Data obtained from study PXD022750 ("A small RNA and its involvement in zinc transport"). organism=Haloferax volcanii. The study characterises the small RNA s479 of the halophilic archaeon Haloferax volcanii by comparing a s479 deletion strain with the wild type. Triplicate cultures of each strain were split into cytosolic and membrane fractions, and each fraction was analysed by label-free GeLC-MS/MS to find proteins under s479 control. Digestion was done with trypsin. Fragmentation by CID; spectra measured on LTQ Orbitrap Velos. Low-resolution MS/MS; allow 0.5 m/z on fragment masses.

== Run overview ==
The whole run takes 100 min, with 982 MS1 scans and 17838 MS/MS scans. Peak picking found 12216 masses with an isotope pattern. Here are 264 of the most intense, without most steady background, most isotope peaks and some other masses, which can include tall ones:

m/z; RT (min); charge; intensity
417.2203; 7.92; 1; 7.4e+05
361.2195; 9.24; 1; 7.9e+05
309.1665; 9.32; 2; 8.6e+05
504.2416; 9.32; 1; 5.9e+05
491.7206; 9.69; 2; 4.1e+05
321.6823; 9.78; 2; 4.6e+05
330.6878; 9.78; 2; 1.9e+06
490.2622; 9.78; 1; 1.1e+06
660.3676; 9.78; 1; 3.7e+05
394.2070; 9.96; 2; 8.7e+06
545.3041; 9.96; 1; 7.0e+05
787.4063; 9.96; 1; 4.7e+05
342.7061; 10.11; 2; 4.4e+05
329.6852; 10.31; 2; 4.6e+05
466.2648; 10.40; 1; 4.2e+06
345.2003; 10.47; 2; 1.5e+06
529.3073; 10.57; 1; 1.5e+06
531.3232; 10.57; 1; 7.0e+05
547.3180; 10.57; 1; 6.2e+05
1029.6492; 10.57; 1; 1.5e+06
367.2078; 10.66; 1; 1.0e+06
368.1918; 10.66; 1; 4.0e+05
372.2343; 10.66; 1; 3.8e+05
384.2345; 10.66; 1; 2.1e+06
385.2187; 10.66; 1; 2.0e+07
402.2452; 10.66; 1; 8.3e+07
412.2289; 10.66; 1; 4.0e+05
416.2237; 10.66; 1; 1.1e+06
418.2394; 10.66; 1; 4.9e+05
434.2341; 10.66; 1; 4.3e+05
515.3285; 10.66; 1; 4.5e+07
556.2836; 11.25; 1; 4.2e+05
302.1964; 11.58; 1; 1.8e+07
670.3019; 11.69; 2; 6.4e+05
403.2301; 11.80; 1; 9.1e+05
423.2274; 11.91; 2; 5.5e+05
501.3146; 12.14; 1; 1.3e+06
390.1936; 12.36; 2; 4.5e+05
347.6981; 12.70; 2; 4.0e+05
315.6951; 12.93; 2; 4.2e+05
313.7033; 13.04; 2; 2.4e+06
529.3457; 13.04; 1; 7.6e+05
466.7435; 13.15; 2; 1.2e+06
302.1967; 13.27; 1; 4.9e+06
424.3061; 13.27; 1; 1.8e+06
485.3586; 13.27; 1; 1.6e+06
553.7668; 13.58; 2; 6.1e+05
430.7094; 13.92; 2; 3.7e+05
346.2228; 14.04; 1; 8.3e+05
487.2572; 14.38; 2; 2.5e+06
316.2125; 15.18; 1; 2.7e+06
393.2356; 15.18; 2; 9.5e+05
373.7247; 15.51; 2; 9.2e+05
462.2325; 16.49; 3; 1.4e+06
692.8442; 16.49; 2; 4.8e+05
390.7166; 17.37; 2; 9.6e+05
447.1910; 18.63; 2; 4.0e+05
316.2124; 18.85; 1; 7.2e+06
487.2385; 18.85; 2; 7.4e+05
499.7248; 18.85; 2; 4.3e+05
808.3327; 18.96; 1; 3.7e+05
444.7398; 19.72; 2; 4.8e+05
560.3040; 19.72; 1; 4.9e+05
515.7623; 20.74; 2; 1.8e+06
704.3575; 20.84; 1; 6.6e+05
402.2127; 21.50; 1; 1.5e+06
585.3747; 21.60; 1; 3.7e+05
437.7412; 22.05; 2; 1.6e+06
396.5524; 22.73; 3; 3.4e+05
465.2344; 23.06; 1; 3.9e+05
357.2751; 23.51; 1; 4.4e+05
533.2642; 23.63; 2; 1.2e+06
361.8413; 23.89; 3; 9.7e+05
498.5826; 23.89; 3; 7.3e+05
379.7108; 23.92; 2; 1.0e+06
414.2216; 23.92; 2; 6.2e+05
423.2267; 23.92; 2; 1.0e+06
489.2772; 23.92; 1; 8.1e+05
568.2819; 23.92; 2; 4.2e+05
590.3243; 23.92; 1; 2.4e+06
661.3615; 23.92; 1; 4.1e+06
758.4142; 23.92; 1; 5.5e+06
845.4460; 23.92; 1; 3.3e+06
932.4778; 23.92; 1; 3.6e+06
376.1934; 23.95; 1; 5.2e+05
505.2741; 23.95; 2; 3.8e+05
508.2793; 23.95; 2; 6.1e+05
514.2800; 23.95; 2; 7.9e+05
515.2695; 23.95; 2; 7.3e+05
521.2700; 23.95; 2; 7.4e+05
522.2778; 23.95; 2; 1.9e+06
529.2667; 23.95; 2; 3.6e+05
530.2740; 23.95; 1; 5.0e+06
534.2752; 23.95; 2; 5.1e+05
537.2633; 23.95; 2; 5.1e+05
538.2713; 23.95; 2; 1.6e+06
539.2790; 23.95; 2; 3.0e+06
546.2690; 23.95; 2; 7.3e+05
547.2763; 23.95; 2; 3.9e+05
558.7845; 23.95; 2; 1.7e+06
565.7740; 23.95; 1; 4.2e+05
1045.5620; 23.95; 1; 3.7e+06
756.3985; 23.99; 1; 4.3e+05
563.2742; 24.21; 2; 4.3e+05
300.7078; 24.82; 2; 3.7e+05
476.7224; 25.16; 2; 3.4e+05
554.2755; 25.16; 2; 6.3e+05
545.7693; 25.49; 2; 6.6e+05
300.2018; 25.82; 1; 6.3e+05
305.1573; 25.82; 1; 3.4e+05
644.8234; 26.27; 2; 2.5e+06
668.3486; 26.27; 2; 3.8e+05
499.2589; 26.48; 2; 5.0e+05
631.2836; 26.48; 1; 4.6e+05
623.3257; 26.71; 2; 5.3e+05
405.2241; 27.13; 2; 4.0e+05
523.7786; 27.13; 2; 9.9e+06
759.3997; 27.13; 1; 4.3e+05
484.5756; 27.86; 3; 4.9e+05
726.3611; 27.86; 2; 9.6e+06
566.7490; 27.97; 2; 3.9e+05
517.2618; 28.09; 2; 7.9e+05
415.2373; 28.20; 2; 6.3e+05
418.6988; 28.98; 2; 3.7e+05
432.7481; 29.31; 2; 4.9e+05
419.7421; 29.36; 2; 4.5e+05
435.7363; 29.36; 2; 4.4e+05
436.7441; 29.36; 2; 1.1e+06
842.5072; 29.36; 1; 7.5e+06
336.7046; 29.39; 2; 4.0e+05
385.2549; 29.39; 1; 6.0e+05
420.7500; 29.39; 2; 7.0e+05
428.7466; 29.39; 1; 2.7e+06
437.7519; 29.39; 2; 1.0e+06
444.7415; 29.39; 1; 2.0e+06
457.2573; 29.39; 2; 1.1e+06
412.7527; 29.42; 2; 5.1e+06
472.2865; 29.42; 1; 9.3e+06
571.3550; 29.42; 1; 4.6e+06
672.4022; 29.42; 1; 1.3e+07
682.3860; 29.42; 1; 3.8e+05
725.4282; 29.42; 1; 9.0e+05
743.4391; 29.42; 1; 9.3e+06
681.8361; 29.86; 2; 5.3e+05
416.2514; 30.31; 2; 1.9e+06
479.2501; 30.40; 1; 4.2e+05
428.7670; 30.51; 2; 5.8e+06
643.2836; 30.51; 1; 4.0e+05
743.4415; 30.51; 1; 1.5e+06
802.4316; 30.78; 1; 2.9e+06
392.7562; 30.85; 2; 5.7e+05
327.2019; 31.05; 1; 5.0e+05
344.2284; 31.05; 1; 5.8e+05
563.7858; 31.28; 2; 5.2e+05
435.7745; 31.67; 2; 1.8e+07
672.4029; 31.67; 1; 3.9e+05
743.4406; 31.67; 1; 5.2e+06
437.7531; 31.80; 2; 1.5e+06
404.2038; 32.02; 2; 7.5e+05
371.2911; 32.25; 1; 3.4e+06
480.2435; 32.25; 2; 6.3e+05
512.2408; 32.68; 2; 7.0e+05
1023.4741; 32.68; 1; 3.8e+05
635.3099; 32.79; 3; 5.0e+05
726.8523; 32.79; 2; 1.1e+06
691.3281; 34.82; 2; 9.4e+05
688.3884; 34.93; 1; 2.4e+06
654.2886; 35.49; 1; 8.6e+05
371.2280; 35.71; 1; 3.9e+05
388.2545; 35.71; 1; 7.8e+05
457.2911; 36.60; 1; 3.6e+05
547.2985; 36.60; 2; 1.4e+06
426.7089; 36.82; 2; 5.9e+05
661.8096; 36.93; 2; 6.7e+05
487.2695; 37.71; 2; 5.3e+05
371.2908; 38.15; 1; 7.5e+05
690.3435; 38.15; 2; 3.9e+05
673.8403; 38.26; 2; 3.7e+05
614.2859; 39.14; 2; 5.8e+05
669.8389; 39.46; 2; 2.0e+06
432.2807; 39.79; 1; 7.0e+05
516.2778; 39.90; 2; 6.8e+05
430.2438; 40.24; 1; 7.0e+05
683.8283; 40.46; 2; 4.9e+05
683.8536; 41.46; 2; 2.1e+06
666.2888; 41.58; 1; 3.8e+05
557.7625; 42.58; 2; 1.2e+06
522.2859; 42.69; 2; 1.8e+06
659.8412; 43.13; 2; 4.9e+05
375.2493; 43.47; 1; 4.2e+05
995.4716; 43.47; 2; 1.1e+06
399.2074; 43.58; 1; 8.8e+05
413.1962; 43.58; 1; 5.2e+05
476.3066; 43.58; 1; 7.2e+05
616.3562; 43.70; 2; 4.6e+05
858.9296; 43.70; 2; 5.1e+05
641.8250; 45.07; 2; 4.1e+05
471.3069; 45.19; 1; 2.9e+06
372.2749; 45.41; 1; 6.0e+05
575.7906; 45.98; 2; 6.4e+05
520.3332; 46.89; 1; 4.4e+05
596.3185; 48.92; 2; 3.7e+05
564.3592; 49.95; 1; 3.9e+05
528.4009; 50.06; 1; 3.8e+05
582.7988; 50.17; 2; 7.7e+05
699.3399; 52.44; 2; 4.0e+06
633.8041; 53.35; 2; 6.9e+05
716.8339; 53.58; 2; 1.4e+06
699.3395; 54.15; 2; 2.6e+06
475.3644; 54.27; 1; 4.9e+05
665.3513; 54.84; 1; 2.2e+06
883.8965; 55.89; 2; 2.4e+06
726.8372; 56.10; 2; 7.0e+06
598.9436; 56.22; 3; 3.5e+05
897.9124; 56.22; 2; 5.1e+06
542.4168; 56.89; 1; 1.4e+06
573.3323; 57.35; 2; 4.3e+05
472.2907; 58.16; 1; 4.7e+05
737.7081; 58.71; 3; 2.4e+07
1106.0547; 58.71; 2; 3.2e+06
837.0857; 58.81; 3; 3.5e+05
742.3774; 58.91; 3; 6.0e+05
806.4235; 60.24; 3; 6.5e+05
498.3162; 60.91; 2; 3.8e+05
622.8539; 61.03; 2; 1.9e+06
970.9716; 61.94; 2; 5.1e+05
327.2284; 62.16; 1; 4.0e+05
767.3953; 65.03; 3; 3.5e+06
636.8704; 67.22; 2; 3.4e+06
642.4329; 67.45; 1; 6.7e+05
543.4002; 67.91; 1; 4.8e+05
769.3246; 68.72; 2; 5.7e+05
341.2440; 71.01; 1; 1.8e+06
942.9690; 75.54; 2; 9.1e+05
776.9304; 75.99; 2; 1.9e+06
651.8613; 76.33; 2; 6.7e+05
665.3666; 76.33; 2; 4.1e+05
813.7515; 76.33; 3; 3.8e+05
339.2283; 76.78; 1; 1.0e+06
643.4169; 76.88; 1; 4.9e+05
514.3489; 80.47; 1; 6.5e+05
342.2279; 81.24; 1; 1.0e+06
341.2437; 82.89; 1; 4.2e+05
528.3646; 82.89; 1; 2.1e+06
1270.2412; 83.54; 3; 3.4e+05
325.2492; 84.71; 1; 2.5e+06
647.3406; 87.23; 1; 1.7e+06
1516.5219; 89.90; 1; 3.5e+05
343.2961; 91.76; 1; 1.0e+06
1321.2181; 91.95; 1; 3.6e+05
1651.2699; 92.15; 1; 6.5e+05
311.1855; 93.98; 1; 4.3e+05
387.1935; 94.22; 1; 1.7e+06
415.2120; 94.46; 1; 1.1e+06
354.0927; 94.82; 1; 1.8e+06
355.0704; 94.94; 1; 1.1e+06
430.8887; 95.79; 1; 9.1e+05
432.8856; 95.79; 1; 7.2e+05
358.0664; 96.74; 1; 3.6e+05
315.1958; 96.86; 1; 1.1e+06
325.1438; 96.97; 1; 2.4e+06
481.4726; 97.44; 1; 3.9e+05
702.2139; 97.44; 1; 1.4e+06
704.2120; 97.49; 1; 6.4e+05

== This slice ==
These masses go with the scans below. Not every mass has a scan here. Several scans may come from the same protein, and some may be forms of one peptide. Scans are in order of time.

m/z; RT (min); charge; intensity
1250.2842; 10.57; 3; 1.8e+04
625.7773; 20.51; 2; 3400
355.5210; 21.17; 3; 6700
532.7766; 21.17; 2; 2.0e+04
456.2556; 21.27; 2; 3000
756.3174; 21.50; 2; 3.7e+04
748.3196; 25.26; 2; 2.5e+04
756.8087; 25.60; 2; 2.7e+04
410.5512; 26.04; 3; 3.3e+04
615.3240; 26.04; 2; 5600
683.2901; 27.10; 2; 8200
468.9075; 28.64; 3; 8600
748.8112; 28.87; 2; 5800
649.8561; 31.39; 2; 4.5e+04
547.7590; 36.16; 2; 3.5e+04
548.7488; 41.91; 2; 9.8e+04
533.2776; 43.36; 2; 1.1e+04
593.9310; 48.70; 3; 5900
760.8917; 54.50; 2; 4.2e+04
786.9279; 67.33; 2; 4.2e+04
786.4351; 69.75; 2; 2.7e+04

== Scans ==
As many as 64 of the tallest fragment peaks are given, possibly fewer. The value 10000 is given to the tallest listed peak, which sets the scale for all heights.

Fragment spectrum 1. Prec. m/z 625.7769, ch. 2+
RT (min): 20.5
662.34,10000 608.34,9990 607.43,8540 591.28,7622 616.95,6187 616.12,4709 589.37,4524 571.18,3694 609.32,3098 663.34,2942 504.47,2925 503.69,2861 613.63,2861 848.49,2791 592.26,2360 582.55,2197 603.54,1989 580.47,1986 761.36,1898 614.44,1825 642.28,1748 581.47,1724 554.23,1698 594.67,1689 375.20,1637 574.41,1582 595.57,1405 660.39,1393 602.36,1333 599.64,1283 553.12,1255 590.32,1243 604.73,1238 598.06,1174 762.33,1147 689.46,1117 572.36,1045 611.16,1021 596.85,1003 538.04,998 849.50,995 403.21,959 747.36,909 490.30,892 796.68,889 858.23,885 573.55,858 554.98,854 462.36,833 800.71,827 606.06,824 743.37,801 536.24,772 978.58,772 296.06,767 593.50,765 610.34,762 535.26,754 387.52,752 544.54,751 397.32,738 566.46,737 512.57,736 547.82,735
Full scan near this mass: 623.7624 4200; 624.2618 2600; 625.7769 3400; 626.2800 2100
Top hit: GTDESVASEAER
Estimated probability: 0.99
Runners-up: none in contention
Fragment assignments: y3 = 375.20 | b4 = 403.21 | b5 = 490.30 | b6-H2O = 571.18 | b6-H2O iso1 = 572.36 | b6 = 589.37 | b6 iso1 = 590.32 | y5 = 591.28 | y5 iso1 = 592.26 | parent-H2O(2+) = 616.95 | b7-H2O = 642.28 | b7 = 660.39 | y6 = 662.34 | y6 iso1 = 663.34 | y7-H2O = 743.37 | b8 = 747.36 | y7 = 761.36 | y7 iso1 = 762.33 | y8 = 848.49 | y8 iso1 = 849.50

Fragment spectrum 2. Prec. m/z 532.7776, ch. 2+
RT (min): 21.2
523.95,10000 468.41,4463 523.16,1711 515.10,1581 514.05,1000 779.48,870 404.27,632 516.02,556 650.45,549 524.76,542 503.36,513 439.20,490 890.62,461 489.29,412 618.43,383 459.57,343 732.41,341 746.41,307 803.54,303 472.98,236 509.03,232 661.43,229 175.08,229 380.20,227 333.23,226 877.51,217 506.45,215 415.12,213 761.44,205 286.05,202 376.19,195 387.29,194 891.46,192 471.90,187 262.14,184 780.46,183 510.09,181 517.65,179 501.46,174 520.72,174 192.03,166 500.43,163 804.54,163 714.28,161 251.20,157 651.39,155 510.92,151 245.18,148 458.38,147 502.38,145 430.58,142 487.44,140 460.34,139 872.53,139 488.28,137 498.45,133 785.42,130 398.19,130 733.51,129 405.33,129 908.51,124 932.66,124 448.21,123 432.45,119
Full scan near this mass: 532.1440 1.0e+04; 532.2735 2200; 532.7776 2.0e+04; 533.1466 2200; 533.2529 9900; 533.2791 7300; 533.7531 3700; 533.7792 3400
Top hit: EREFVAASR
Estimated probability: 0.99
Runners-up: none in contention
Fragment assignments: y1 = 175.08 | y3 = 333.23 | y4 = 404.27 | y4 iso1 = 405.33 | b3 = 415.12 | y8(2+) = 468.41 | y5 = 503.36 | parent-H2O(2+) = 523.95 | y6 = 650.45 | y6 iso1 = 651.39 | b5 = 661.43 | b6 = 732.41 | b6 iso1 = 733.51 | y7-H2O = 761.44 | y7 = 779.48 | y7 iso1 = 780.46 | b7 = 803.54 | b7 iso1 = 804.54 | b8 = 890.62 | b8 iso1 = 891.46

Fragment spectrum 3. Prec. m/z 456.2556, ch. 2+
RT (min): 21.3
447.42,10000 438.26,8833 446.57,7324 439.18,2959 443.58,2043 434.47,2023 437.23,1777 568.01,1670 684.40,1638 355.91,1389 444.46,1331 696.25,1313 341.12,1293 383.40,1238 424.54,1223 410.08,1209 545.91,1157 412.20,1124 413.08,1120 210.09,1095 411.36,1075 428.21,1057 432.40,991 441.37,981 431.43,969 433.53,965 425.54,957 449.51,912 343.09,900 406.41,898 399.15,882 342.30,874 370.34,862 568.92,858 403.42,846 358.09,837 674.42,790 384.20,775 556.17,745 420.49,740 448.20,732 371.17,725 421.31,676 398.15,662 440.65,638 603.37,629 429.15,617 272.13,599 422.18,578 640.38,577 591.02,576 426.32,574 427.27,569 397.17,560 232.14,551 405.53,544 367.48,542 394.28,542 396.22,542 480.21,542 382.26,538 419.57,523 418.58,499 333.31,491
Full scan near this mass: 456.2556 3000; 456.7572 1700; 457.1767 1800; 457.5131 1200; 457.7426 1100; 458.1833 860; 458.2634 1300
Top hit: NIQANVPR
Estimated probability: 0.98
Runners-up: none in contention
Fragment assignments: b2-H2O = 210.09 | y2 = 272.13 | parent-H2O(2+) = 447.42 | y5 = 556.17 | b6 = 640.38 | y6 = 684.40

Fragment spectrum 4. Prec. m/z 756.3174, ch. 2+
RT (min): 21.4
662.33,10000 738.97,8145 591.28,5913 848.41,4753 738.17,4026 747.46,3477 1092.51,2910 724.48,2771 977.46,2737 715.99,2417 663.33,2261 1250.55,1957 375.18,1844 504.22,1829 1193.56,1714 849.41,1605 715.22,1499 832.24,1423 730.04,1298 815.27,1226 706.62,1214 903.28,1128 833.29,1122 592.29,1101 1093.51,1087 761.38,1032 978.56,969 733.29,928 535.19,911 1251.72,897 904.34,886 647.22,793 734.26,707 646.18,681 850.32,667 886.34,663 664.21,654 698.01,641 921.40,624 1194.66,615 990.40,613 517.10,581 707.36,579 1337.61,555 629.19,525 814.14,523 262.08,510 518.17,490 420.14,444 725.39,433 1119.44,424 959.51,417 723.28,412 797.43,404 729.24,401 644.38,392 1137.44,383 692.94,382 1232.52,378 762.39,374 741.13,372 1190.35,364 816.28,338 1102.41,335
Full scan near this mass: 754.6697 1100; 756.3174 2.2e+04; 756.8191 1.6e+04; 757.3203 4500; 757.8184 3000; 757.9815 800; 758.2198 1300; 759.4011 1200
Relative to scan 1, this peptide measures about 261.08 Da heavier. Shared peaks include that scan's y3, y5, y6, y7 and y8. Shifted by that mass: scan 1's b4 to 664.21 (b6 here), b6 to 850.32 (b8 here), b7 to 921.40 (b9 here).
Top hit: M(+15.99)NGTDESVASEAER
Estimated probability: 0.99
Runners-up: none in contention
Fragment assignments: b2 = 262.08 | y3 = 375.18 | b4 = 420.14 | y4 = 504.22 | b5-H2O = 517.10 | b5 = 535.19 | y5 = 591.28 | y5 iso1 = 592.29 | y6-H2O = 644.38 | b6-H2O = 646.18 | b6-NH3 = 647.22 | y6 = 662.33 | y6 iso1 = 663.33 | b6 = 664.21 | a7 = 723.28 | b7-H2O = 733.29 | parent-H2O(2+) = 747.46 | y7 = 761.38 | y7 iso1 = 762.39 | b8-H2O = 832.24 | y8 = 848.41 | y8 iso1 = 849.41 | b8 = 850.32 | b9-H2O = 903.28 | b9 = 921.40 | y9-H2O = 959.51 | y9 = 977.46 | y9 iso1 = 978.56 | b10-H2O = 990.40 | y10 = 1092.51 | y10 iso1 = 1093.51 | b11-H2O = 1119.44 | b11 = 1137.44 | y11 = 1193.56 | y11 iso1 = 1194.66 | y12-H2O = 1232.52 | y12 = 1250.55 | y12 iso1 = 1251.72 | b13 = 1337.61

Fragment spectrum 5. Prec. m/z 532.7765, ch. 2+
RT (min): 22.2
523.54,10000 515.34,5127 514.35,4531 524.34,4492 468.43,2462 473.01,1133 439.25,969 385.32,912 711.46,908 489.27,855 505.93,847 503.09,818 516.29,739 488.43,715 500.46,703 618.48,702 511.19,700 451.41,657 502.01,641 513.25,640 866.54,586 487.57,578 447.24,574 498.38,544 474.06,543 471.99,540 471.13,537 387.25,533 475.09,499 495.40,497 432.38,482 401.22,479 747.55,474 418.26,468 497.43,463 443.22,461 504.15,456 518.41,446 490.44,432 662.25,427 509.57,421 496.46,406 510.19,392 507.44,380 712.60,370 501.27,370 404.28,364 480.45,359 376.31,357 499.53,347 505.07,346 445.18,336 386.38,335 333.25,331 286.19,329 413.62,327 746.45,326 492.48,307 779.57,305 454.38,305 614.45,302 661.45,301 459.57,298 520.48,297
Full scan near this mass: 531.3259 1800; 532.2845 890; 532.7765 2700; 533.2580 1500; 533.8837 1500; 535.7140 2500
The same precursor as scan 2. Shared peaks include scan 2's b5, y3, y4, y5 and y8(2+).
Top hit: EREFVAASR
Estimated probability: 0.85
Runners-up: something else 0.15
Fragment assignments: b2 = 286.19 | y3 = 333.25 | y4 = 404.28 | y8(2+) = 468.43 | y5 = 503.09 | parent-H2O(2+) = 523.54 | b5 = 661.45

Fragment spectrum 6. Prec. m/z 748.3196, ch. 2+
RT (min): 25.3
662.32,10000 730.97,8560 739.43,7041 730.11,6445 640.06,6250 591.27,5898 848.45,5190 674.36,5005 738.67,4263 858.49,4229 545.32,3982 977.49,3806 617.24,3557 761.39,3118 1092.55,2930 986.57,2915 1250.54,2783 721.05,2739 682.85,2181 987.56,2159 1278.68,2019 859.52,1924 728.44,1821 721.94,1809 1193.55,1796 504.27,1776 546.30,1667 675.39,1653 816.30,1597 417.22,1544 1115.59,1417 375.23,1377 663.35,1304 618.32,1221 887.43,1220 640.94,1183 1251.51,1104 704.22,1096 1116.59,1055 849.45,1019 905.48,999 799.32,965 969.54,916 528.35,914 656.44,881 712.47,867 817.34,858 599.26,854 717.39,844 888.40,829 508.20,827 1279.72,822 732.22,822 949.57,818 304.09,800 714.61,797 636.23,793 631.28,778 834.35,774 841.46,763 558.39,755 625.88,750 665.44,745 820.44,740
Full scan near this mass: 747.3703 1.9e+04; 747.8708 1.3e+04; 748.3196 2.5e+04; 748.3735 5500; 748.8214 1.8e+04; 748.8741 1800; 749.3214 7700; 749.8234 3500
Against scan 4, the neutral mass is about 16.00 Da lighter. The peaks in common include scan 4's y5, y6, y7, y8, y9, y10, y11 and y12. Moved by the same mass: scan 4's b8 to 834.35, b9 to 905.48.
Top hit: MNGTDESVASEAER
Estimated probability: 0.99
Runners-up: none in contention
Fragment assignments: y2 = 304.09 | y3 = 375.23 | y4 = 504.27 | y5 = 591.27 | y12(2+) = 625.88 | b6-NH3 = 631.28 | y6 = 662.32 | y6 iso1 = 663.35 | y13(2+) = 682.85 | parent-H2O(2+) = 739.43 | y7 = 761.39 | b8-H2O = 816.30 | b8 = 834.35 | y8 = 848.45 | y8 iso1 = 849.45 | b9-H2O = 887.43 | b9 = 905.48 | y9 = 977.49 | y10 = 1092.55 | y11 = 1193.55 | y12 = 1250.54 | y12 iso1 = 1251.51

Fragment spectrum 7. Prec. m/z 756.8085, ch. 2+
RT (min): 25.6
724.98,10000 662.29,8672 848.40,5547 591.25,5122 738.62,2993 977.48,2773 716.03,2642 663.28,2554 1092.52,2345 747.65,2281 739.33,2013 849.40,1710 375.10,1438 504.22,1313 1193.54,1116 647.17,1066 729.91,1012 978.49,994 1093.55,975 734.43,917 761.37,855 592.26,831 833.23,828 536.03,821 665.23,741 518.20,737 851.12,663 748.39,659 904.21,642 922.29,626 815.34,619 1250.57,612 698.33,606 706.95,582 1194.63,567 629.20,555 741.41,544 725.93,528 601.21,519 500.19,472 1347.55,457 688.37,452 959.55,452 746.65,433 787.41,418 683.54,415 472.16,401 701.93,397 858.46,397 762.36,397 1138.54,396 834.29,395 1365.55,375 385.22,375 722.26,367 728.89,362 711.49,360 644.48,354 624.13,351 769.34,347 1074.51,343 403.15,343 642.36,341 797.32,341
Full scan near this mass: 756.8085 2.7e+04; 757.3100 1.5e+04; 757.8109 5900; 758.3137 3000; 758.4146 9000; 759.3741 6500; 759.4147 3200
Relative to scan 4, the neutral mass is about 0.98 Da heavier. Recurring here: scan 4's y5, y6, y7, y8, y9, y10, y11 and y12.
Top hit: M(+15.99)N(+0.98)GTDESVASEAER
Estimated probability: 0.98
Runners-up: none in contention
Fragment assignments: y3 = 375.10 | b4-H2O = 403.15 | y4 = 504.22 | b5-H2O = 518.20 | b5 = 536.03 | y5 = 591.25 | y5 iso1 = 592.26 | b6-H2O = 647.17 | y6 = 662.29 | y6 iso1 = 663.28 | b6 = 665.23 | parent-H2O(2+) = 747.65 | y7 = 761.37 | y7 iso1 = 762.36 | b8-H2O = 833.23 | y8 = 848.40 | y8 iso1 = 849.40 | b9 = 922.29 | y9 = 977.48 | y9 iso1 = 978.49 | y10-H2O = 1074.51 | y10 = 1092.52 | y10 iso1 = 1093.55 | b11 = 1138.54 | y11 = 1193.54 | y11 iso1 = 1194.63 | y12 = 1250.57 | y13-H2O = 1347.55 | y13 = 1365.55

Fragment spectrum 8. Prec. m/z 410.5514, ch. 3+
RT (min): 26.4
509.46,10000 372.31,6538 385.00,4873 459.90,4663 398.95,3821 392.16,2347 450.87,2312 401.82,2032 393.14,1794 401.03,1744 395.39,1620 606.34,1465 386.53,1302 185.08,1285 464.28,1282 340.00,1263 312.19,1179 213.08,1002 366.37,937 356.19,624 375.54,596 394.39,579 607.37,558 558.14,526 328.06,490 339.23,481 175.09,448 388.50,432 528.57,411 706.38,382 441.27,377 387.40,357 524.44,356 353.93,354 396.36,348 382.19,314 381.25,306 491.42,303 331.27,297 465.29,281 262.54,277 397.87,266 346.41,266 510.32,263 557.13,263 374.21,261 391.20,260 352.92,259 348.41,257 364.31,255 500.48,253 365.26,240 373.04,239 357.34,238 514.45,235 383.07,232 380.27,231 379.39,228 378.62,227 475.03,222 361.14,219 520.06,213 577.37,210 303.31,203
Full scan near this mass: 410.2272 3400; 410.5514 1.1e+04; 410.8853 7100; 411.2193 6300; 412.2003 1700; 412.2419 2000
Top hit: DPVEQHLVHR
Estimated probability: 0.99
Runners-up: none in contention
Fragment assignments: y1 = 175.09 | a2 = 185.08 | b2 = 213.08 | y2 or b3 = 312.19 | y8(3+) = 340.00 | y9(3+) = 372.31 | y6(2+) = 395.39 | b4 = 441.27 | b8-H2O(2+) or y7-H2O(2+) = 450.87 | y7(2+) or b8(2+) = 459.90 | y8(2+) = 509.46 | y4 = 524.44 | b6 = 706.38

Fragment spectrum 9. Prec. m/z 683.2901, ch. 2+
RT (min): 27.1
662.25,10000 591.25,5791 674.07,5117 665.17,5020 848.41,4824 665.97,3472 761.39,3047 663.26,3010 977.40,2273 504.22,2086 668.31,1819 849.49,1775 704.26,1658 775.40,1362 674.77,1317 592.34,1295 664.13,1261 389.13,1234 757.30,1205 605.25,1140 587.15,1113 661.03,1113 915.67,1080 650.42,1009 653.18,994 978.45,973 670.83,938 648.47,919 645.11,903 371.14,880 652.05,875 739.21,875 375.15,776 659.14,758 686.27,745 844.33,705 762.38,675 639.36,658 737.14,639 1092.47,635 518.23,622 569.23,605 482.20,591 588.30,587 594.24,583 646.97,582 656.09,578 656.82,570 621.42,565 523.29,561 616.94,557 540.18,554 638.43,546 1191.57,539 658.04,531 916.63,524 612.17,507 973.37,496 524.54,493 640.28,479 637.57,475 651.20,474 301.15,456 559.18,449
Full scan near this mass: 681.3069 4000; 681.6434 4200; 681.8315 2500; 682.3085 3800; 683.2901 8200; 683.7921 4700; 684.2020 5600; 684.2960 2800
Compared with scan 1, the neutral mass is about 115.03 Da heavier. Recurring here: that scan's y3, y5, y6, y7 and y8. Shifted by that mass: scan 1's b4 to 518.23 (b5 here), b5 to 605.25 (b6 here), b6 to 704.26 (b7 here), b7 to 775.40 (b8 here).
Top hit: N(+0.98)GTDESVASEAER
Estimated probability: 0.98
Runners-up: none in contention
Fragment assignments: b4-H2O = 371.14 | y3 = 375.15 | b4 = 389.13 | y4 = 504.22 | b5 = 518.23 | b6-H2O = 587.15 | y5 = 591.25 | y5 iso1 = 592.34 | b6 = 605.25 | y6 = 662.25 | y6 iso1 = 663.26 | parent-H2O(2+) = 674.07 | b7-H2O = 686.27 | b7 = 704.26 | b8-H2O = 757.30 | y7 = 761.39 | y7 iso1 = 762.38 | b8 = 775.40 | b9-H2O = 844.33 | y8 = 848.41 | y8 iso1 = 849.49 | b10-H2O = 973.37 | y9 = 977.40 | y9 iso1 = 978.45 | y10 = 1092.47 | b12 = 1191.57

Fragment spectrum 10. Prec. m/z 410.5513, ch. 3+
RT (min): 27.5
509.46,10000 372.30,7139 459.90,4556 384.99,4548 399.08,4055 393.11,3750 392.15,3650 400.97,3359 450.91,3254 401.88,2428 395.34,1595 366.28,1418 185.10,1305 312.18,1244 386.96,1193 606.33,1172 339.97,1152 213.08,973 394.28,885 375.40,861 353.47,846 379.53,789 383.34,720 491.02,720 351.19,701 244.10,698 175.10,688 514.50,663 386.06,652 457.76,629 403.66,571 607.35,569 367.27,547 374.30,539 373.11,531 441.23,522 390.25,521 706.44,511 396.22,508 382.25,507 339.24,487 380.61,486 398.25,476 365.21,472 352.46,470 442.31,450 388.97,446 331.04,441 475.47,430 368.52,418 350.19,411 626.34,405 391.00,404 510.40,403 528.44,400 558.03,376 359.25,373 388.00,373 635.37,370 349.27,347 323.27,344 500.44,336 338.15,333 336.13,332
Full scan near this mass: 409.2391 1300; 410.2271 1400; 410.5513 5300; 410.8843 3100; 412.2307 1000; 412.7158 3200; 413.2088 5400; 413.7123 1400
Same precursor as scan 8. Recurring here: scan 8's b2, b4, b6, y1, y6(2+), y8(2+), y8(3+) and y9(3+).
Top hit: DPVEQHLVHR
Estimated probability: 0.99
Runners-up: none in contention
Fragment assignments: y1 = 175.10 | a2 = 185.10 | b2 = 213.08 | y2 or b3 = 312.18 | y8(3+) = 339.97 | b6(2+) = 353.47 | y9(3+) = 372.30 | y3-H2O = 393.11 | y3-H2O iso1 = 394.28 | y6(2+) = 395.34 | b4 = 441.23 | b8-H2O(2+) or y7-H2O(2+) = 450.91 | y7(2+) or b8(2+) = 459.90 | y8(2+) = 509.46 | b6 = 706.44

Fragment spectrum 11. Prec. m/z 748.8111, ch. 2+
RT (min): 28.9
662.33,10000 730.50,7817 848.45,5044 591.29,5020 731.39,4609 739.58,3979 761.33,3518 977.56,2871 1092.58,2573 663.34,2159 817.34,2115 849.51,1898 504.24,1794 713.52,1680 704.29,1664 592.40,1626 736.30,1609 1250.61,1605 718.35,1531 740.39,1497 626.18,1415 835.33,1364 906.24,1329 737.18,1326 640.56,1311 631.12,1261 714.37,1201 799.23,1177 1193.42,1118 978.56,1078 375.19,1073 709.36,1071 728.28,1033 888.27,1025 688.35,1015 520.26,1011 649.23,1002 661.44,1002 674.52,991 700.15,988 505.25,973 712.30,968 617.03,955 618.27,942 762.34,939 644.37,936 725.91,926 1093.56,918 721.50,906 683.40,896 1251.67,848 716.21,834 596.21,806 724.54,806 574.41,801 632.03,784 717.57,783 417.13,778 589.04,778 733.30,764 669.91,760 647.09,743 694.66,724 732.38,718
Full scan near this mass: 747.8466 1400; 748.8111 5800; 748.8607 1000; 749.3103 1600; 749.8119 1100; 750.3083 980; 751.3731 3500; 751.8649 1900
Compared with scan 6, this peptide measures about 0.98 Da heavier. Recurring here: scan 6's y4, y5, y6, y7, y8, y9, y10 and y12.
Top hit: MN(+0.98)GTDESVASEAER
Estimated probability: 0.90
Runners-up: none in contention
Fragment assignments: y3 = 375.19 | y4 = 504.24 | b5 = 520.26 | y5 = 591.29 | y5 iso1 = 592.40 | y6-H2O = 644.37 | b6 = 649.23 | y6 = 662.33 | y6 iso1 = 663.34 | y13(2+) = 683.40 | b7-H2O = 718.35 | b7 = 736.30 | parent-H2O(2+) = 739.58 | y7 = 761.33 | y7 iso1 = 762.34 | b8-H2O = 817.34 | b8 = 835.33 | y8 = 848.45 | y8 iso1 = 849.51 | b9-H2O = 888.27 | b9 = 906.24 | y9 = 977.56 | y9 iso1 = 978.56 | y10 = 1092.58 | y10 iso1 = 1093.56 | b12 or y11 = 1193.42 | y12 = 1250.61 | y12 iso1 = 1251.67

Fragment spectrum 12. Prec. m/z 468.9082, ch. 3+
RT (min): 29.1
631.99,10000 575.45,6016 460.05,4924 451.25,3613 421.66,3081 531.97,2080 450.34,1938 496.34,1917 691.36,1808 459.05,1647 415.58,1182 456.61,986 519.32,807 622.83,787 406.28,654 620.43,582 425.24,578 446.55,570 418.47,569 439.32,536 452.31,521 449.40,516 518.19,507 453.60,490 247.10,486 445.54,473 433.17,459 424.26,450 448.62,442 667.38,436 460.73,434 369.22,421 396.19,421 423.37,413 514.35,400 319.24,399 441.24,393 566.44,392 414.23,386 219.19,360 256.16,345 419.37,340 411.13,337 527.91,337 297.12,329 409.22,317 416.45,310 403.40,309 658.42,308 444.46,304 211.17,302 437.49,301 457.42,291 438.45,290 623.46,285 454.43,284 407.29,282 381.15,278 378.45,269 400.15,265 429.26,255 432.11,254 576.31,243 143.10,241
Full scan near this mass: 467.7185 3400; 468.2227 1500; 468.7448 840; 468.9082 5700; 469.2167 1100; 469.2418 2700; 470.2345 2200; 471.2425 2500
Top hit: AALSATESDRVER
Estimated probability: 0.95
Runners-up: none in contention
Fragment assignments: b2 = 143.10 | b3 = 256.16 | b5 = 414.23 | y11(3+) = 421.66 | y8(2+) = 496.34 | y9(2+) = 531.97 | y10(2+) = 575.45 | y11(2+) = 631.99

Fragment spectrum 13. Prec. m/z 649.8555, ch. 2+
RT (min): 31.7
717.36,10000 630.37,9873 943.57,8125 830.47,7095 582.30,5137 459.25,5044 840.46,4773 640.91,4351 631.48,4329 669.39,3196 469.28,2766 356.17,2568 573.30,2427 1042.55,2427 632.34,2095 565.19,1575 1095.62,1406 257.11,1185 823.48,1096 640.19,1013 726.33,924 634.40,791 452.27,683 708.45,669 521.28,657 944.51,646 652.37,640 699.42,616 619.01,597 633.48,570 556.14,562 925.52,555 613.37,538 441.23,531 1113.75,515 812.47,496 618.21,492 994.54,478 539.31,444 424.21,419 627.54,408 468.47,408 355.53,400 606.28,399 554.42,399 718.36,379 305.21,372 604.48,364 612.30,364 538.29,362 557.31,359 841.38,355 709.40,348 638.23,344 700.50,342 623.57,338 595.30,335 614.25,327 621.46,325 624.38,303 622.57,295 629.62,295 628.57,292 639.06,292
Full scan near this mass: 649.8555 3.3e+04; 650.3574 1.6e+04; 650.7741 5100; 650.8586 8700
Top hit: NAAVLISGNPGTGK
Estimated probability: 0.99
Runners-up: none in contention
Fragment assignments: b3 = 257.11 | y3 = 305.21 | b4 = 356.17 | b5-NH3 = 452.27 | y5 = 459.25 | b5 = 469.28 | a6 = 554.42 | b6-NH3 = 565.19 | y6 = 573.30 | b6 = 582.30 | y7-H2O = 612.30 | y7-NH3 = 613.37 | y7 = 630.37 | y7 iso1 = 631.48 | parent-H2O(2+) = 640.91 | b7-NH3 = 652.37 | b7 = 669.39 | y8-H2O = 699.42 | y8-H2O iso1 = 700.50 | b8-H2O = 708.45 | y8 = 717.36 | y8 iso1 = 718.36 | b8 = 726.33 | b9-NH3 = 823.48 | y9 = 830.47 | b9 = 840.46 | b9 iso1 = 841.38 | y10-H2O = 925.52 | y10 = 943.57 | y10 iso1 = 944.51 | b11 = 994.54 | y11 = 1042.55 | b12 = 1095.62 | y12 = 1113.75

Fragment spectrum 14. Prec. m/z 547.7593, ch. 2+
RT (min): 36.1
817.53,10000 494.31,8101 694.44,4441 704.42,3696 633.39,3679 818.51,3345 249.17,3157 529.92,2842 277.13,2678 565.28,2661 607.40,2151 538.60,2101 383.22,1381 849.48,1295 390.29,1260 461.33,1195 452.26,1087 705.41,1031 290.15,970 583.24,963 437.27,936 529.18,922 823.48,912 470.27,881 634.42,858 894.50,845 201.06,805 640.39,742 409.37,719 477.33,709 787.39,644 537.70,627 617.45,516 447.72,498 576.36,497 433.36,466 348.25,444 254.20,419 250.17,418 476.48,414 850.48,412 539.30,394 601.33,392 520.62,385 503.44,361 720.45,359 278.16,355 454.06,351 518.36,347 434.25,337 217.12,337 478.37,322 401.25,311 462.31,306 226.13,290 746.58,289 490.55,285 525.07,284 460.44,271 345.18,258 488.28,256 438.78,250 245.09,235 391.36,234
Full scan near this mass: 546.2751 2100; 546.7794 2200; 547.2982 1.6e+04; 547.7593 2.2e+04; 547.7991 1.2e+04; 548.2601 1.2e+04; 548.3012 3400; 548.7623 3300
Top hit: EAAESIGFDR
Estimated probability: 0.99
Runners-up: none in contention
Fragment assignments: b2 = 201.06 | b3-H2O = 254.20 | y2 = 290.15 | b4-H2O = 383.22 | b4 = 401.25 | y3 = 437.27 | b5-H2O = 470.27 | y4-NH3 = 477.33 | b5 = 488.28 | y4 = 494.31 | b6-H2O = 583.24 | b6 = 601.33 | y5 = 607.40 | b7-H2O = 640.39 | y6 = 694.44 | b8-H2O = 787.39 | y7 = 823.48 | y8 = 894.50

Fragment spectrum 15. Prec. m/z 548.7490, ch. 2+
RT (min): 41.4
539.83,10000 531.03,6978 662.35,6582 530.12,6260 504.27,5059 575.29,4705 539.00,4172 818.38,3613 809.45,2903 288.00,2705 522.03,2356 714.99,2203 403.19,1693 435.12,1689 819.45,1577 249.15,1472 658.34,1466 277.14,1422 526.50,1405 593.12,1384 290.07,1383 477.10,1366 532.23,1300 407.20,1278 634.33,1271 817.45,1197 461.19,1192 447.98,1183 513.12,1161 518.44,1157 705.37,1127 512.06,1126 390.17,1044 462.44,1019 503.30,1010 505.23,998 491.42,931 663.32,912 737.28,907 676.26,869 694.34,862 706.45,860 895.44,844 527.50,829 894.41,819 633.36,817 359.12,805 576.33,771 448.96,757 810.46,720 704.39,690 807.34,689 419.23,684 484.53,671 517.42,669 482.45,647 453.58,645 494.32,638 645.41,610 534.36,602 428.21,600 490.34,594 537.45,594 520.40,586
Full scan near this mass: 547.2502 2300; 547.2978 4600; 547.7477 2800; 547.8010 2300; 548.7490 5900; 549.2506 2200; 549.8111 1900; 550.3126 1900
Top hit: DGDFSATLDR
Estimated probability: 0.99
Runners-up: none in contention
Fragment assignments: b3 = 288.00 | y2 = 290.07 | y3 = 403.19 | a4 = 407.20 | b4 = 435.12 | y9(2+) = 491.42 | y4 = 504.27 | y4 iso1 = 505.23 | parent-H2O(2+) = 539.83 | y5 = 575.29 | y5 iso1 = 576.33 | b6 = 593.12 | y6-NH3 = 645.41 | y6 = 662.35 | y6 iso1 = 663.32 | b7-H2O = 676.26 | b7 = 694.34 | b8 = 807.34 | y7 = 809.45 | y7 iso1 = 810.46

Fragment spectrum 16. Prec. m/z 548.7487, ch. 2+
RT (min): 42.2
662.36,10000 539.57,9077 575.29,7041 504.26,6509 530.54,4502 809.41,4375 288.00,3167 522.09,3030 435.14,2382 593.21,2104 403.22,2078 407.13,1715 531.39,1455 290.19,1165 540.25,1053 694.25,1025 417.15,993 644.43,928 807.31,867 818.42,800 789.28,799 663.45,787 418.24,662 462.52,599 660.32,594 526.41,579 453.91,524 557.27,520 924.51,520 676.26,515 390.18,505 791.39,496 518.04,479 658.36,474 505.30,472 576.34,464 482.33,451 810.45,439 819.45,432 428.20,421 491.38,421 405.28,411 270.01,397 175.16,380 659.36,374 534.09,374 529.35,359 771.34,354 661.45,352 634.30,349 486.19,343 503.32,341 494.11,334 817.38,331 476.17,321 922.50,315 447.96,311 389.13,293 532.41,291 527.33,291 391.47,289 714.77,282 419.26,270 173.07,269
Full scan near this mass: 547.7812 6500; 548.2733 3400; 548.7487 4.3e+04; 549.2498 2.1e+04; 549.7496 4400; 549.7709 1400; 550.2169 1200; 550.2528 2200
Same precursor as scan 15. Recurring here: that scan's b7, b8, y2, y3, y4, y5, y6 and y7.
Top hit: DGDFSATLDR
Estimated probability: 0.99
Runners-up: none in contention
Fragment assignments: b2 = 173.07 | y1 = 175.16 | b3-H2O = 270.01 | b3 = 288.00 | y2 = 290.19 | y3 = 403.22 | a4 = 407.13 | b4-H2O = 417.15 | b4 = 435.14 | y4 = 504.26 | y4 iso1 = 505.30 | b5 = 522.09 | parent-H2O(2+) = 539.57 | y5-H2O = 557.27 | y5 = 575.29 | y5 iso1 = 576.34 | b6 = 593.21 | y6 = 662.36 | y6 iso1 = 663.45 | b7-H2O = 676.26 | b7 = 694.25 | b8-H2O = 789.28 | y7-H2O = 791.39 | b8 = 807.31 | y7 = 809.41 | y7 iso1 = 810.45 | b9 = 922.50 | y8 = 924.51

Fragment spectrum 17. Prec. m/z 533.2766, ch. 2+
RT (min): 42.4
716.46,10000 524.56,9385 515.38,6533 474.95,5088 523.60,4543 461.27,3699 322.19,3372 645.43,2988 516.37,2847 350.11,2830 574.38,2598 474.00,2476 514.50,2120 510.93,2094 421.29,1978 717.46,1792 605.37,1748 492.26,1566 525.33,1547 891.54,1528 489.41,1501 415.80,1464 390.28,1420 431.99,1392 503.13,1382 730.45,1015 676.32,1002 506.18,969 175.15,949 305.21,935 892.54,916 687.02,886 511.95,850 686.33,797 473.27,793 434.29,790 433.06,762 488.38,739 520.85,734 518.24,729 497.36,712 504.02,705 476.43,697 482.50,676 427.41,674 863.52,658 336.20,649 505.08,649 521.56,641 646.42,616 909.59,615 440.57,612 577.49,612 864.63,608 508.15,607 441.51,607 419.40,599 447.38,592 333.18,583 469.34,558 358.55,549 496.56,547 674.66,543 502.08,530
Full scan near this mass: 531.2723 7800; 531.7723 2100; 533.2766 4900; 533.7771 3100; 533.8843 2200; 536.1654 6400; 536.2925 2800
Top hit: WYAALATNR
Estimated probability: 0.99
Runners-up: none in contention
Fragment assignments: y1 = 175.15 | a2 = 322.19 | b2 = 350.11 | y3 = 390.28 | b3 = 421.29 | y4 = 461.27 | b4 = 492.26 | parent-H2O(2+) = 524.56 | y5 = 574.38 | b5 = 605.37 | y6 = 645.43 | y6 iso1 = 646.42 | b6 = 676.32 | y7 = 716.46 | y7 iso1 = 717.46 | a8 = 863.52 | b8 = 891.54 | b8 iso1 = 892.54

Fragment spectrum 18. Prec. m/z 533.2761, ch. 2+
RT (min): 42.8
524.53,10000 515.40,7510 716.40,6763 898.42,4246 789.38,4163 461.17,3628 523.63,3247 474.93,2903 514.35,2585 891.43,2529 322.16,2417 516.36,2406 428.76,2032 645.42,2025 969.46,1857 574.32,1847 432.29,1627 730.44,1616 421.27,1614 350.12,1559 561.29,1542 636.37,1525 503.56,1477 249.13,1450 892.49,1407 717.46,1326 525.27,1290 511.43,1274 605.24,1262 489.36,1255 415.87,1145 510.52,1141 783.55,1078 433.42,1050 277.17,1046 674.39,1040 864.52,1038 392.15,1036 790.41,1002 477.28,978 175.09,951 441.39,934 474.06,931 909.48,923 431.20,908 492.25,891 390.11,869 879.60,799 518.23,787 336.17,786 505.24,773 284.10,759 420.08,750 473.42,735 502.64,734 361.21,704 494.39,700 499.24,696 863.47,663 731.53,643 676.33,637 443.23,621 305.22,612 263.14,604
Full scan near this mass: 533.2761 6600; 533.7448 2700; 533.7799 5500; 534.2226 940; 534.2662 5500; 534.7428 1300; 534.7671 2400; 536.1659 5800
Same precursor as scan 17 and at about the same time. The peaks in common include scan 17's b6, b8, y1, y3, y4, y5, y6 and y7.
Top hit: WYAALATNR
Estimated probability: 0.99
Runners-up: none in contention
Fragment assignments: y1 = 175.09 | a2 = 322.16 | b2 = 350.12 | y3 = 390.11 | b3 = 421.27 | y4-H2O = 443.23 | y4 = 461.17 | b4 = 492.25 | parent-H2O(2+) = 524.53 | y5 = 574.32 | b5 = 605.24 | y6 = 645.42 | b6 = 676.33 | y7 = 716.40 | y7 iso1 = 717.46 | a8 = 863.47 | y8 = 879.60 | b8 = 891.43 | b8 iso1 = 892.49

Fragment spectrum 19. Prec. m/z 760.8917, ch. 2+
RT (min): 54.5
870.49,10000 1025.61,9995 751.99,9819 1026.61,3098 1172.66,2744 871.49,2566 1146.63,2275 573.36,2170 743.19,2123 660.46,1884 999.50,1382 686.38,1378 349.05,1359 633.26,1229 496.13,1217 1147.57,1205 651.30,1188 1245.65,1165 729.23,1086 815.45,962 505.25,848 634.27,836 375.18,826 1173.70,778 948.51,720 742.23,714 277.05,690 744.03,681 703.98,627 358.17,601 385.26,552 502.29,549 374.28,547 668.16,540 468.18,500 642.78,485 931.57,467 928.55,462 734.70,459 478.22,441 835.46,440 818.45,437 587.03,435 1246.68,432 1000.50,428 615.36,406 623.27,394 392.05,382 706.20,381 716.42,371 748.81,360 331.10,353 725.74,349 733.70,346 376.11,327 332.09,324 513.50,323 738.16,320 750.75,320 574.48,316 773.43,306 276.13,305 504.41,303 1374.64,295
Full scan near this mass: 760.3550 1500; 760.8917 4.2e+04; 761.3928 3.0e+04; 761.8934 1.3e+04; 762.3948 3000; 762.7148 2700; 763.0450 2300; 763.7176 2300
Top hit: NSM(+15.99)FPLEIAQGGIK
Estimated probability: 0.99
Runners-up: none in contention
Fragment assignments: b3-H2O = 331.10 | b3 = 349.05 | y4 = 374.28 | a4 = 468.18 | b4-H2O = 478.22 | b4 = 496.13 | y5 = 502.29 | y6 = 573.36 | y6 iso1 = 574.48 | y11(2+) = 587.03 | y12-H2O(2+) = 651.30 | y12(2+) = 660.46 | y7 = 686.38 | y13(2+) = 703.98 | b6 = 706.20 | parent-H2O(2+) = 751.99 | y8 = 815.45 | b7-NH3 = 818.45 | b7 = 835.46 | y9 = 928.55 | b8 = 948.51 | y10 = 1025.61 | y10 iso1 = 1026.61 | b10 = 1147.57 | y11 = 1172.66 | y11 iso1 = 1173.70 | b13 = 1374.64

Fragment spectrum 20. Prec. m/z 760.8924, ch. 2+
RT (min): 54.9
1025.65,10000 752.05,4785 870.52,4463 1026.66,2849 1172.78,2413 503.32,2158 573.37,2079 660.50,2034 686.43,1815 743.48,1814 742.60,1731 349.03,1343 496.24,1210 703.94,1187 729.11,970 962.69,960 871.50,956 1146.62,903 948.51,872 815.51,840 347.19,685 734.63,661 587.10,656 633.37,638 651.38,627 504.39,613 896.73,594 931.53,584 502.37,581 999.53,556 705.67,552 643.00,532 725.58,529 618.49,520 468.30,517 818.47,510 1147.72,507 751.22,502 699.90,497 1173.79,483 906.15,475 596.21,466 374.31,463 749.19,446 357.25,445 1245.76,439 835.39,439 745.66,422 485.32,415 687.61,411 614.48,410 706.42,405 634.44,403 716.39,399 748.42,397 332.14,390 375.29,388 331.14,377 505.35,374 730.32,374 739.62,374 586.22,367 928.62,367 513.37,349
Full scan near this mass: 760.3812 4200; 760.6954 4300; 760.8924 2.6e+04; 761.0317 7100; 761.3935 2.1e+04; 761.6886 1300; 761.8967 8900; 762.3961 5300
Same precursor as scan 19 and at about the same time. Recurring here: that scan's y6, y7, y8, y9, y10, y11, y12(2+) and y13(2+).
Top hit: NSM(+15.99)FPLEIAQGGIK
Estimated probability: 0.99
Runners-up: none in contention
Fragment assignments: b3-H2O = 331.14 | b3-NH3 = 332.14 | b3 = 349.03 | y4-NH3 = 357.25 | y4 = 374.31 | a4 = 468.30 | y5-NH3 = 485.32 | b4 = 496.24 | y5 = 502.37 | y10(2+) = 513.37 | y6 = 573.37 | y12(2+) = 660.50 | y7 = 686.43 | y7 iso1 = 687.61 | y13(2+) = 703.94 | parent-H2O(2+) = 752.05 | y8 = 815.51 | b7-NH3 = 818.47 | b7 = 835.39 | y9 = 928.62 | b8-NH3 = 931.53 | b8 = 948.51 | y10 = 1025.65 | y10 iso1 = 1026.66 | y11 = 1172.78 | y11 iso1 = 1173.79

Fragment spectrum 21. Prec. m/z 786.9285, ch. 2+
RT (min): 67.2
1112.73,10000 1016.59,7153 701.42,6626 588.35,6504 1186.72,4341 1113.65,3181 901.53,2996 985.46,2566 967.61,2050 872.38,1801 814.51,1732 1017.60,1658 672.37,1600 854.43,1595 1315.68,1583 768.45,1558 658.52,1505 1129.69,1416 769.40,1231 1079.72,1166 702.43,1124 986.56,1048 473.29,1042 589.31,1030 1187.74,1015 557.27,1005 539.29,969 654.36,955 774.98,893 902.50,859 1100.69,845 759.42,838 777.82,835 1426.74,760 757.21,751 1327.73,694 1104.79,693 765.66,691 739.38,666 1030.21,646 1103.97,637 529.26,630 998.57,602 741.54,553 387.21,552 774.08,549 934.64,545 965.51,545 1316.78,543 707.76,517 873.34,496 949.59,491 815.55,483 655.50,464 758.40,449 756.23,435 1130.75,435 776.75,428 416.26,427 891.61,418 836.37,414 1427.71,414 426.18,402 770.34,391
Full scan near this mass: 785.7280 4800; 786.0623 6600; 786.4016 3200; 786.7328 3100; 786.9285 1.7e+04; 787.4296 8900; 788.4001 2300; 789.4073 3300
Top hit: TGVEGLDSILN(+0.98)GGIVK
Estimated probability: 0.99
Runners-up: none in contention
Fragment assignments: b4 = 387.21 | b5-H2O = 426.18 | y5 = 473.29 | a6 = 529.26 | b6-H2O = 539.29 | b6 = 557.27 | y6 = 588.35 | y6 iso1 = 589.31 | b7-H2O = 654.36 | b7-H2O iso1 = 655.50 | y13(2+) = 658.52 | b7 = 672.37 | y7 = 701.42 | y7 iso1 = 702.43 | b8 = 759.42 | parent-H2O(2+) = 777.82 | y8 = 814.51 | y8 iso1 = 815.55 | b9-H2O = 854.43 | b9 = 872.38 | b9 iso1 = 873.34 | y9 = 901.53 | y9 iso1 = 902.50 | b10-H2O = 967.61 | b10 = 985.46 | b10 iso1 = 986.56 | y10-H2O = 998.57 | y10 = 1016.59 | y10 iso1 = 1017.60 | b11 = 1100.69 | y11 = 1129.69 | y11 iso1 = 1130.75 | y12 = 1186.72 | y12 iso1 = 1187.74 | y13 = 1315.68 | y13 iso1 = 1316.78 | b14 = 1327.73 | b15 = 1426.74 | b15 iso1 = 1427.71

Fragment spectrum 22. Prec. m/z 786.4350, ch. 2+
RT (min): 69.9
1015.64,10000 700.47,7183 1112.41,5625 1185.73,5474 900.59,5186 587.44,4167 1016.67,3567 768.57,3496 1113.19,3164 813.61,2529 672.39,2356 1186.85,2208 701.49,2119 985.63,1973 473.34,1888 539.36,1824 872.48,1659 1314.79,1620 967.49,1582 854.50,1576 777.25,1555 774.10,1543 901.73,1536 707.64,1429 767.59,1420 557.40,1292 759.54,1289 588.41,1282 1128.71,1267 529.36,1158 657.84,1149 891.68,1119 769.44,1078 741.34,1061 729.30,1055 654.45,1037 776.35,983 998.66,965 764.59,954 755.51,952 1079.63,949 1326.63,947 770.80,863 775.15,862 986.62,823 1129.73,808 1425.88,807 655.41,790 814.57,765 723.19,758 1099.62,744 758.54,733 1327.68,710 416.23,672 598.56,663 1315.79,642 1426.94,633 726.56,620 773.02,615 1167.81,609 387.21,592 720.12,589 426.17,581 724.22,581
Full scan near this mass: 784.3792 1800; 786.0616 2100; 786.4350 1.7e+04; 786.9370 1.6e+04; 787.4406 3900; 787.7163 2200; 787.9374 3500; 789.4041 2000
Compared with scan 21, this peptide measures about 0.99 Da lighter. Recurring here: that scan's b4, b6, b7, b8, b9, b10 and y5.
Top hit: TGVEGLDSILNGGIVK
Estimated probability: 0.99
Runners-up: none in contention
Fragment assignments: b4 = 387.21 | b5-H2O = 426.17 | y5 = 473.34 | a6 = 529.36 | b6-H2O = 539.36 | b6 = 557.40 | y6 = 587.44 | y6 iso1 = 588.41 | b7-H2O = 654.45 | y13(2+) = 657.84 | b7 = 672.39 | y7 = 700.47 | y7 iso1 = 701.49 | y14(2+) = 707.64 | b8-H2O = 741.34 | b8 = 759.54 | y8 = 813.61 | y8 iso1 = 814.57 | b9-H2O = 854.50 | b9 = 872.48 | y9 = 900.59 | y9 iso1 = 901.73 | b10-H2O = 967.49 | b10 = 985.63 | b10 iso1 = 986.62 | y10 = 1015.64 | y10 iso1 = 1016.67 | b11 = 1099.62 | y11 = 1128.71 | y11 iso1 = 1129.73 | y12-H2O = 1167.81 | y12 = 1185.73 | y12 iso1 = 1186.85 | y13 = 1314.79 | y13 iso1 = 1315.79 | b14 = 1326.63 | b14 iso1 = 1327.68 | b15 = 1425.88 | b15 iso1 = 1426.94

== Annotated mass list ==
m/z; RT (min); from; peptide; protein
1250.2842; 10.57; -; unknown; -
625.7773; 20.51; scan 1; GTDESVASEAER; ABC transporter permease (A0A8T5CEL9)
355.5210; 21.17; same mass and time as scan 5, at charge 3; EREFVAASR; ABC transporter permease (A0A8T5CEL9)
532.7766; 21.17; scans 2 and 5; EREFVAASR; ABC transporter permease (A0A8T5CEL9)
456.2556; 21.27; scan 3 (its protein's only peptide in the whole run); NIQANVPR; nuoCD (rests on one peptide)
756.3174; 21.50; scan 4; M(+15.99)NGTDESVASEAER; ABC transporter permease (A0A8T5CEL9)
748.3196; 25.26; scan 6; MNGTDESVASEAER; ABC transporter permease (A0A8T5CEL9)
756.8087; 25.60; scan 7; M(+15.99)N(+0.98)GTDESVASEAER; ABC transporter permease (A0A8T5CEL9)
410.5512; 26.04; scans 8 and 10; DPVEQHLVHR; ABC transporter permease (A0A8T5CEL9)
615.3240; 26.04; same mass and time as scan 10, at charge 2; DPVEQHLVHR; ABC transporter permease (A0A8T5CEL9)
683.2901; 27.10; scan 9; N(+0.98)GTDESVASEAER; ABC transporter permease (A0A8T5CEL9)
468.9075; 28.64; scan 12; AALSATESDRVER; ABC transporter permease (A0A8T5CEL9)
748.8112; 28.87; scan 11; MN(+0.98)GTDESVASEAER; ABC transporter permease (A0A8T5CEL9)
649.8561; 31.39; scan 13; NAAVLISGNPGTGK; Circ1 (C7DU18)
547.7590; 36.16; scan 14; EAAESIGFDR; Circ1 (C7DU18)
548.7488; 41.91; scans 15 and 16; DGDFSATLDR; Circ1 (C7DU18)
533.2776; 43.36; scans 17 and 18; WYAALATNR; ABC transporter permease (A0A8T5CEL9)
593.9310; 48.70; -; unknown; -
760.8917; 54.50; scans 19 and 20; NSM(+15.99)FPLEIAQGGIK; Circ1 (C7DU18)
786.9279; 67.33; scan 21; TGVEGLDSILN(+0.98)GGIVK; Circ1 (C7DU18)
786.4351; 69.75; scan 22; TGVEGLDSILNGGIVK; Circ1 (C7DU18)

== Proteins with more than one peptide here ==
- Scans 1, 2, 4, 5, 6, 7, 8, 9, 10, 11, 12, 17 and 18: 7 peptides of ABC transporter permease (JK351_14505, A0A8T5CEL9). These scans cover residues 1-14, 19-27, 53-62, 180-188 and 283-295 of its 298 residues.
- Scans 13, 14, 15, 16, 19, 20, 21 and 22: 5 peptides of Circ1 (JK351_00520, C7DU18). These scans cover residues 7-36, 69-78, 99-108 and 210-223 of its 246 residues.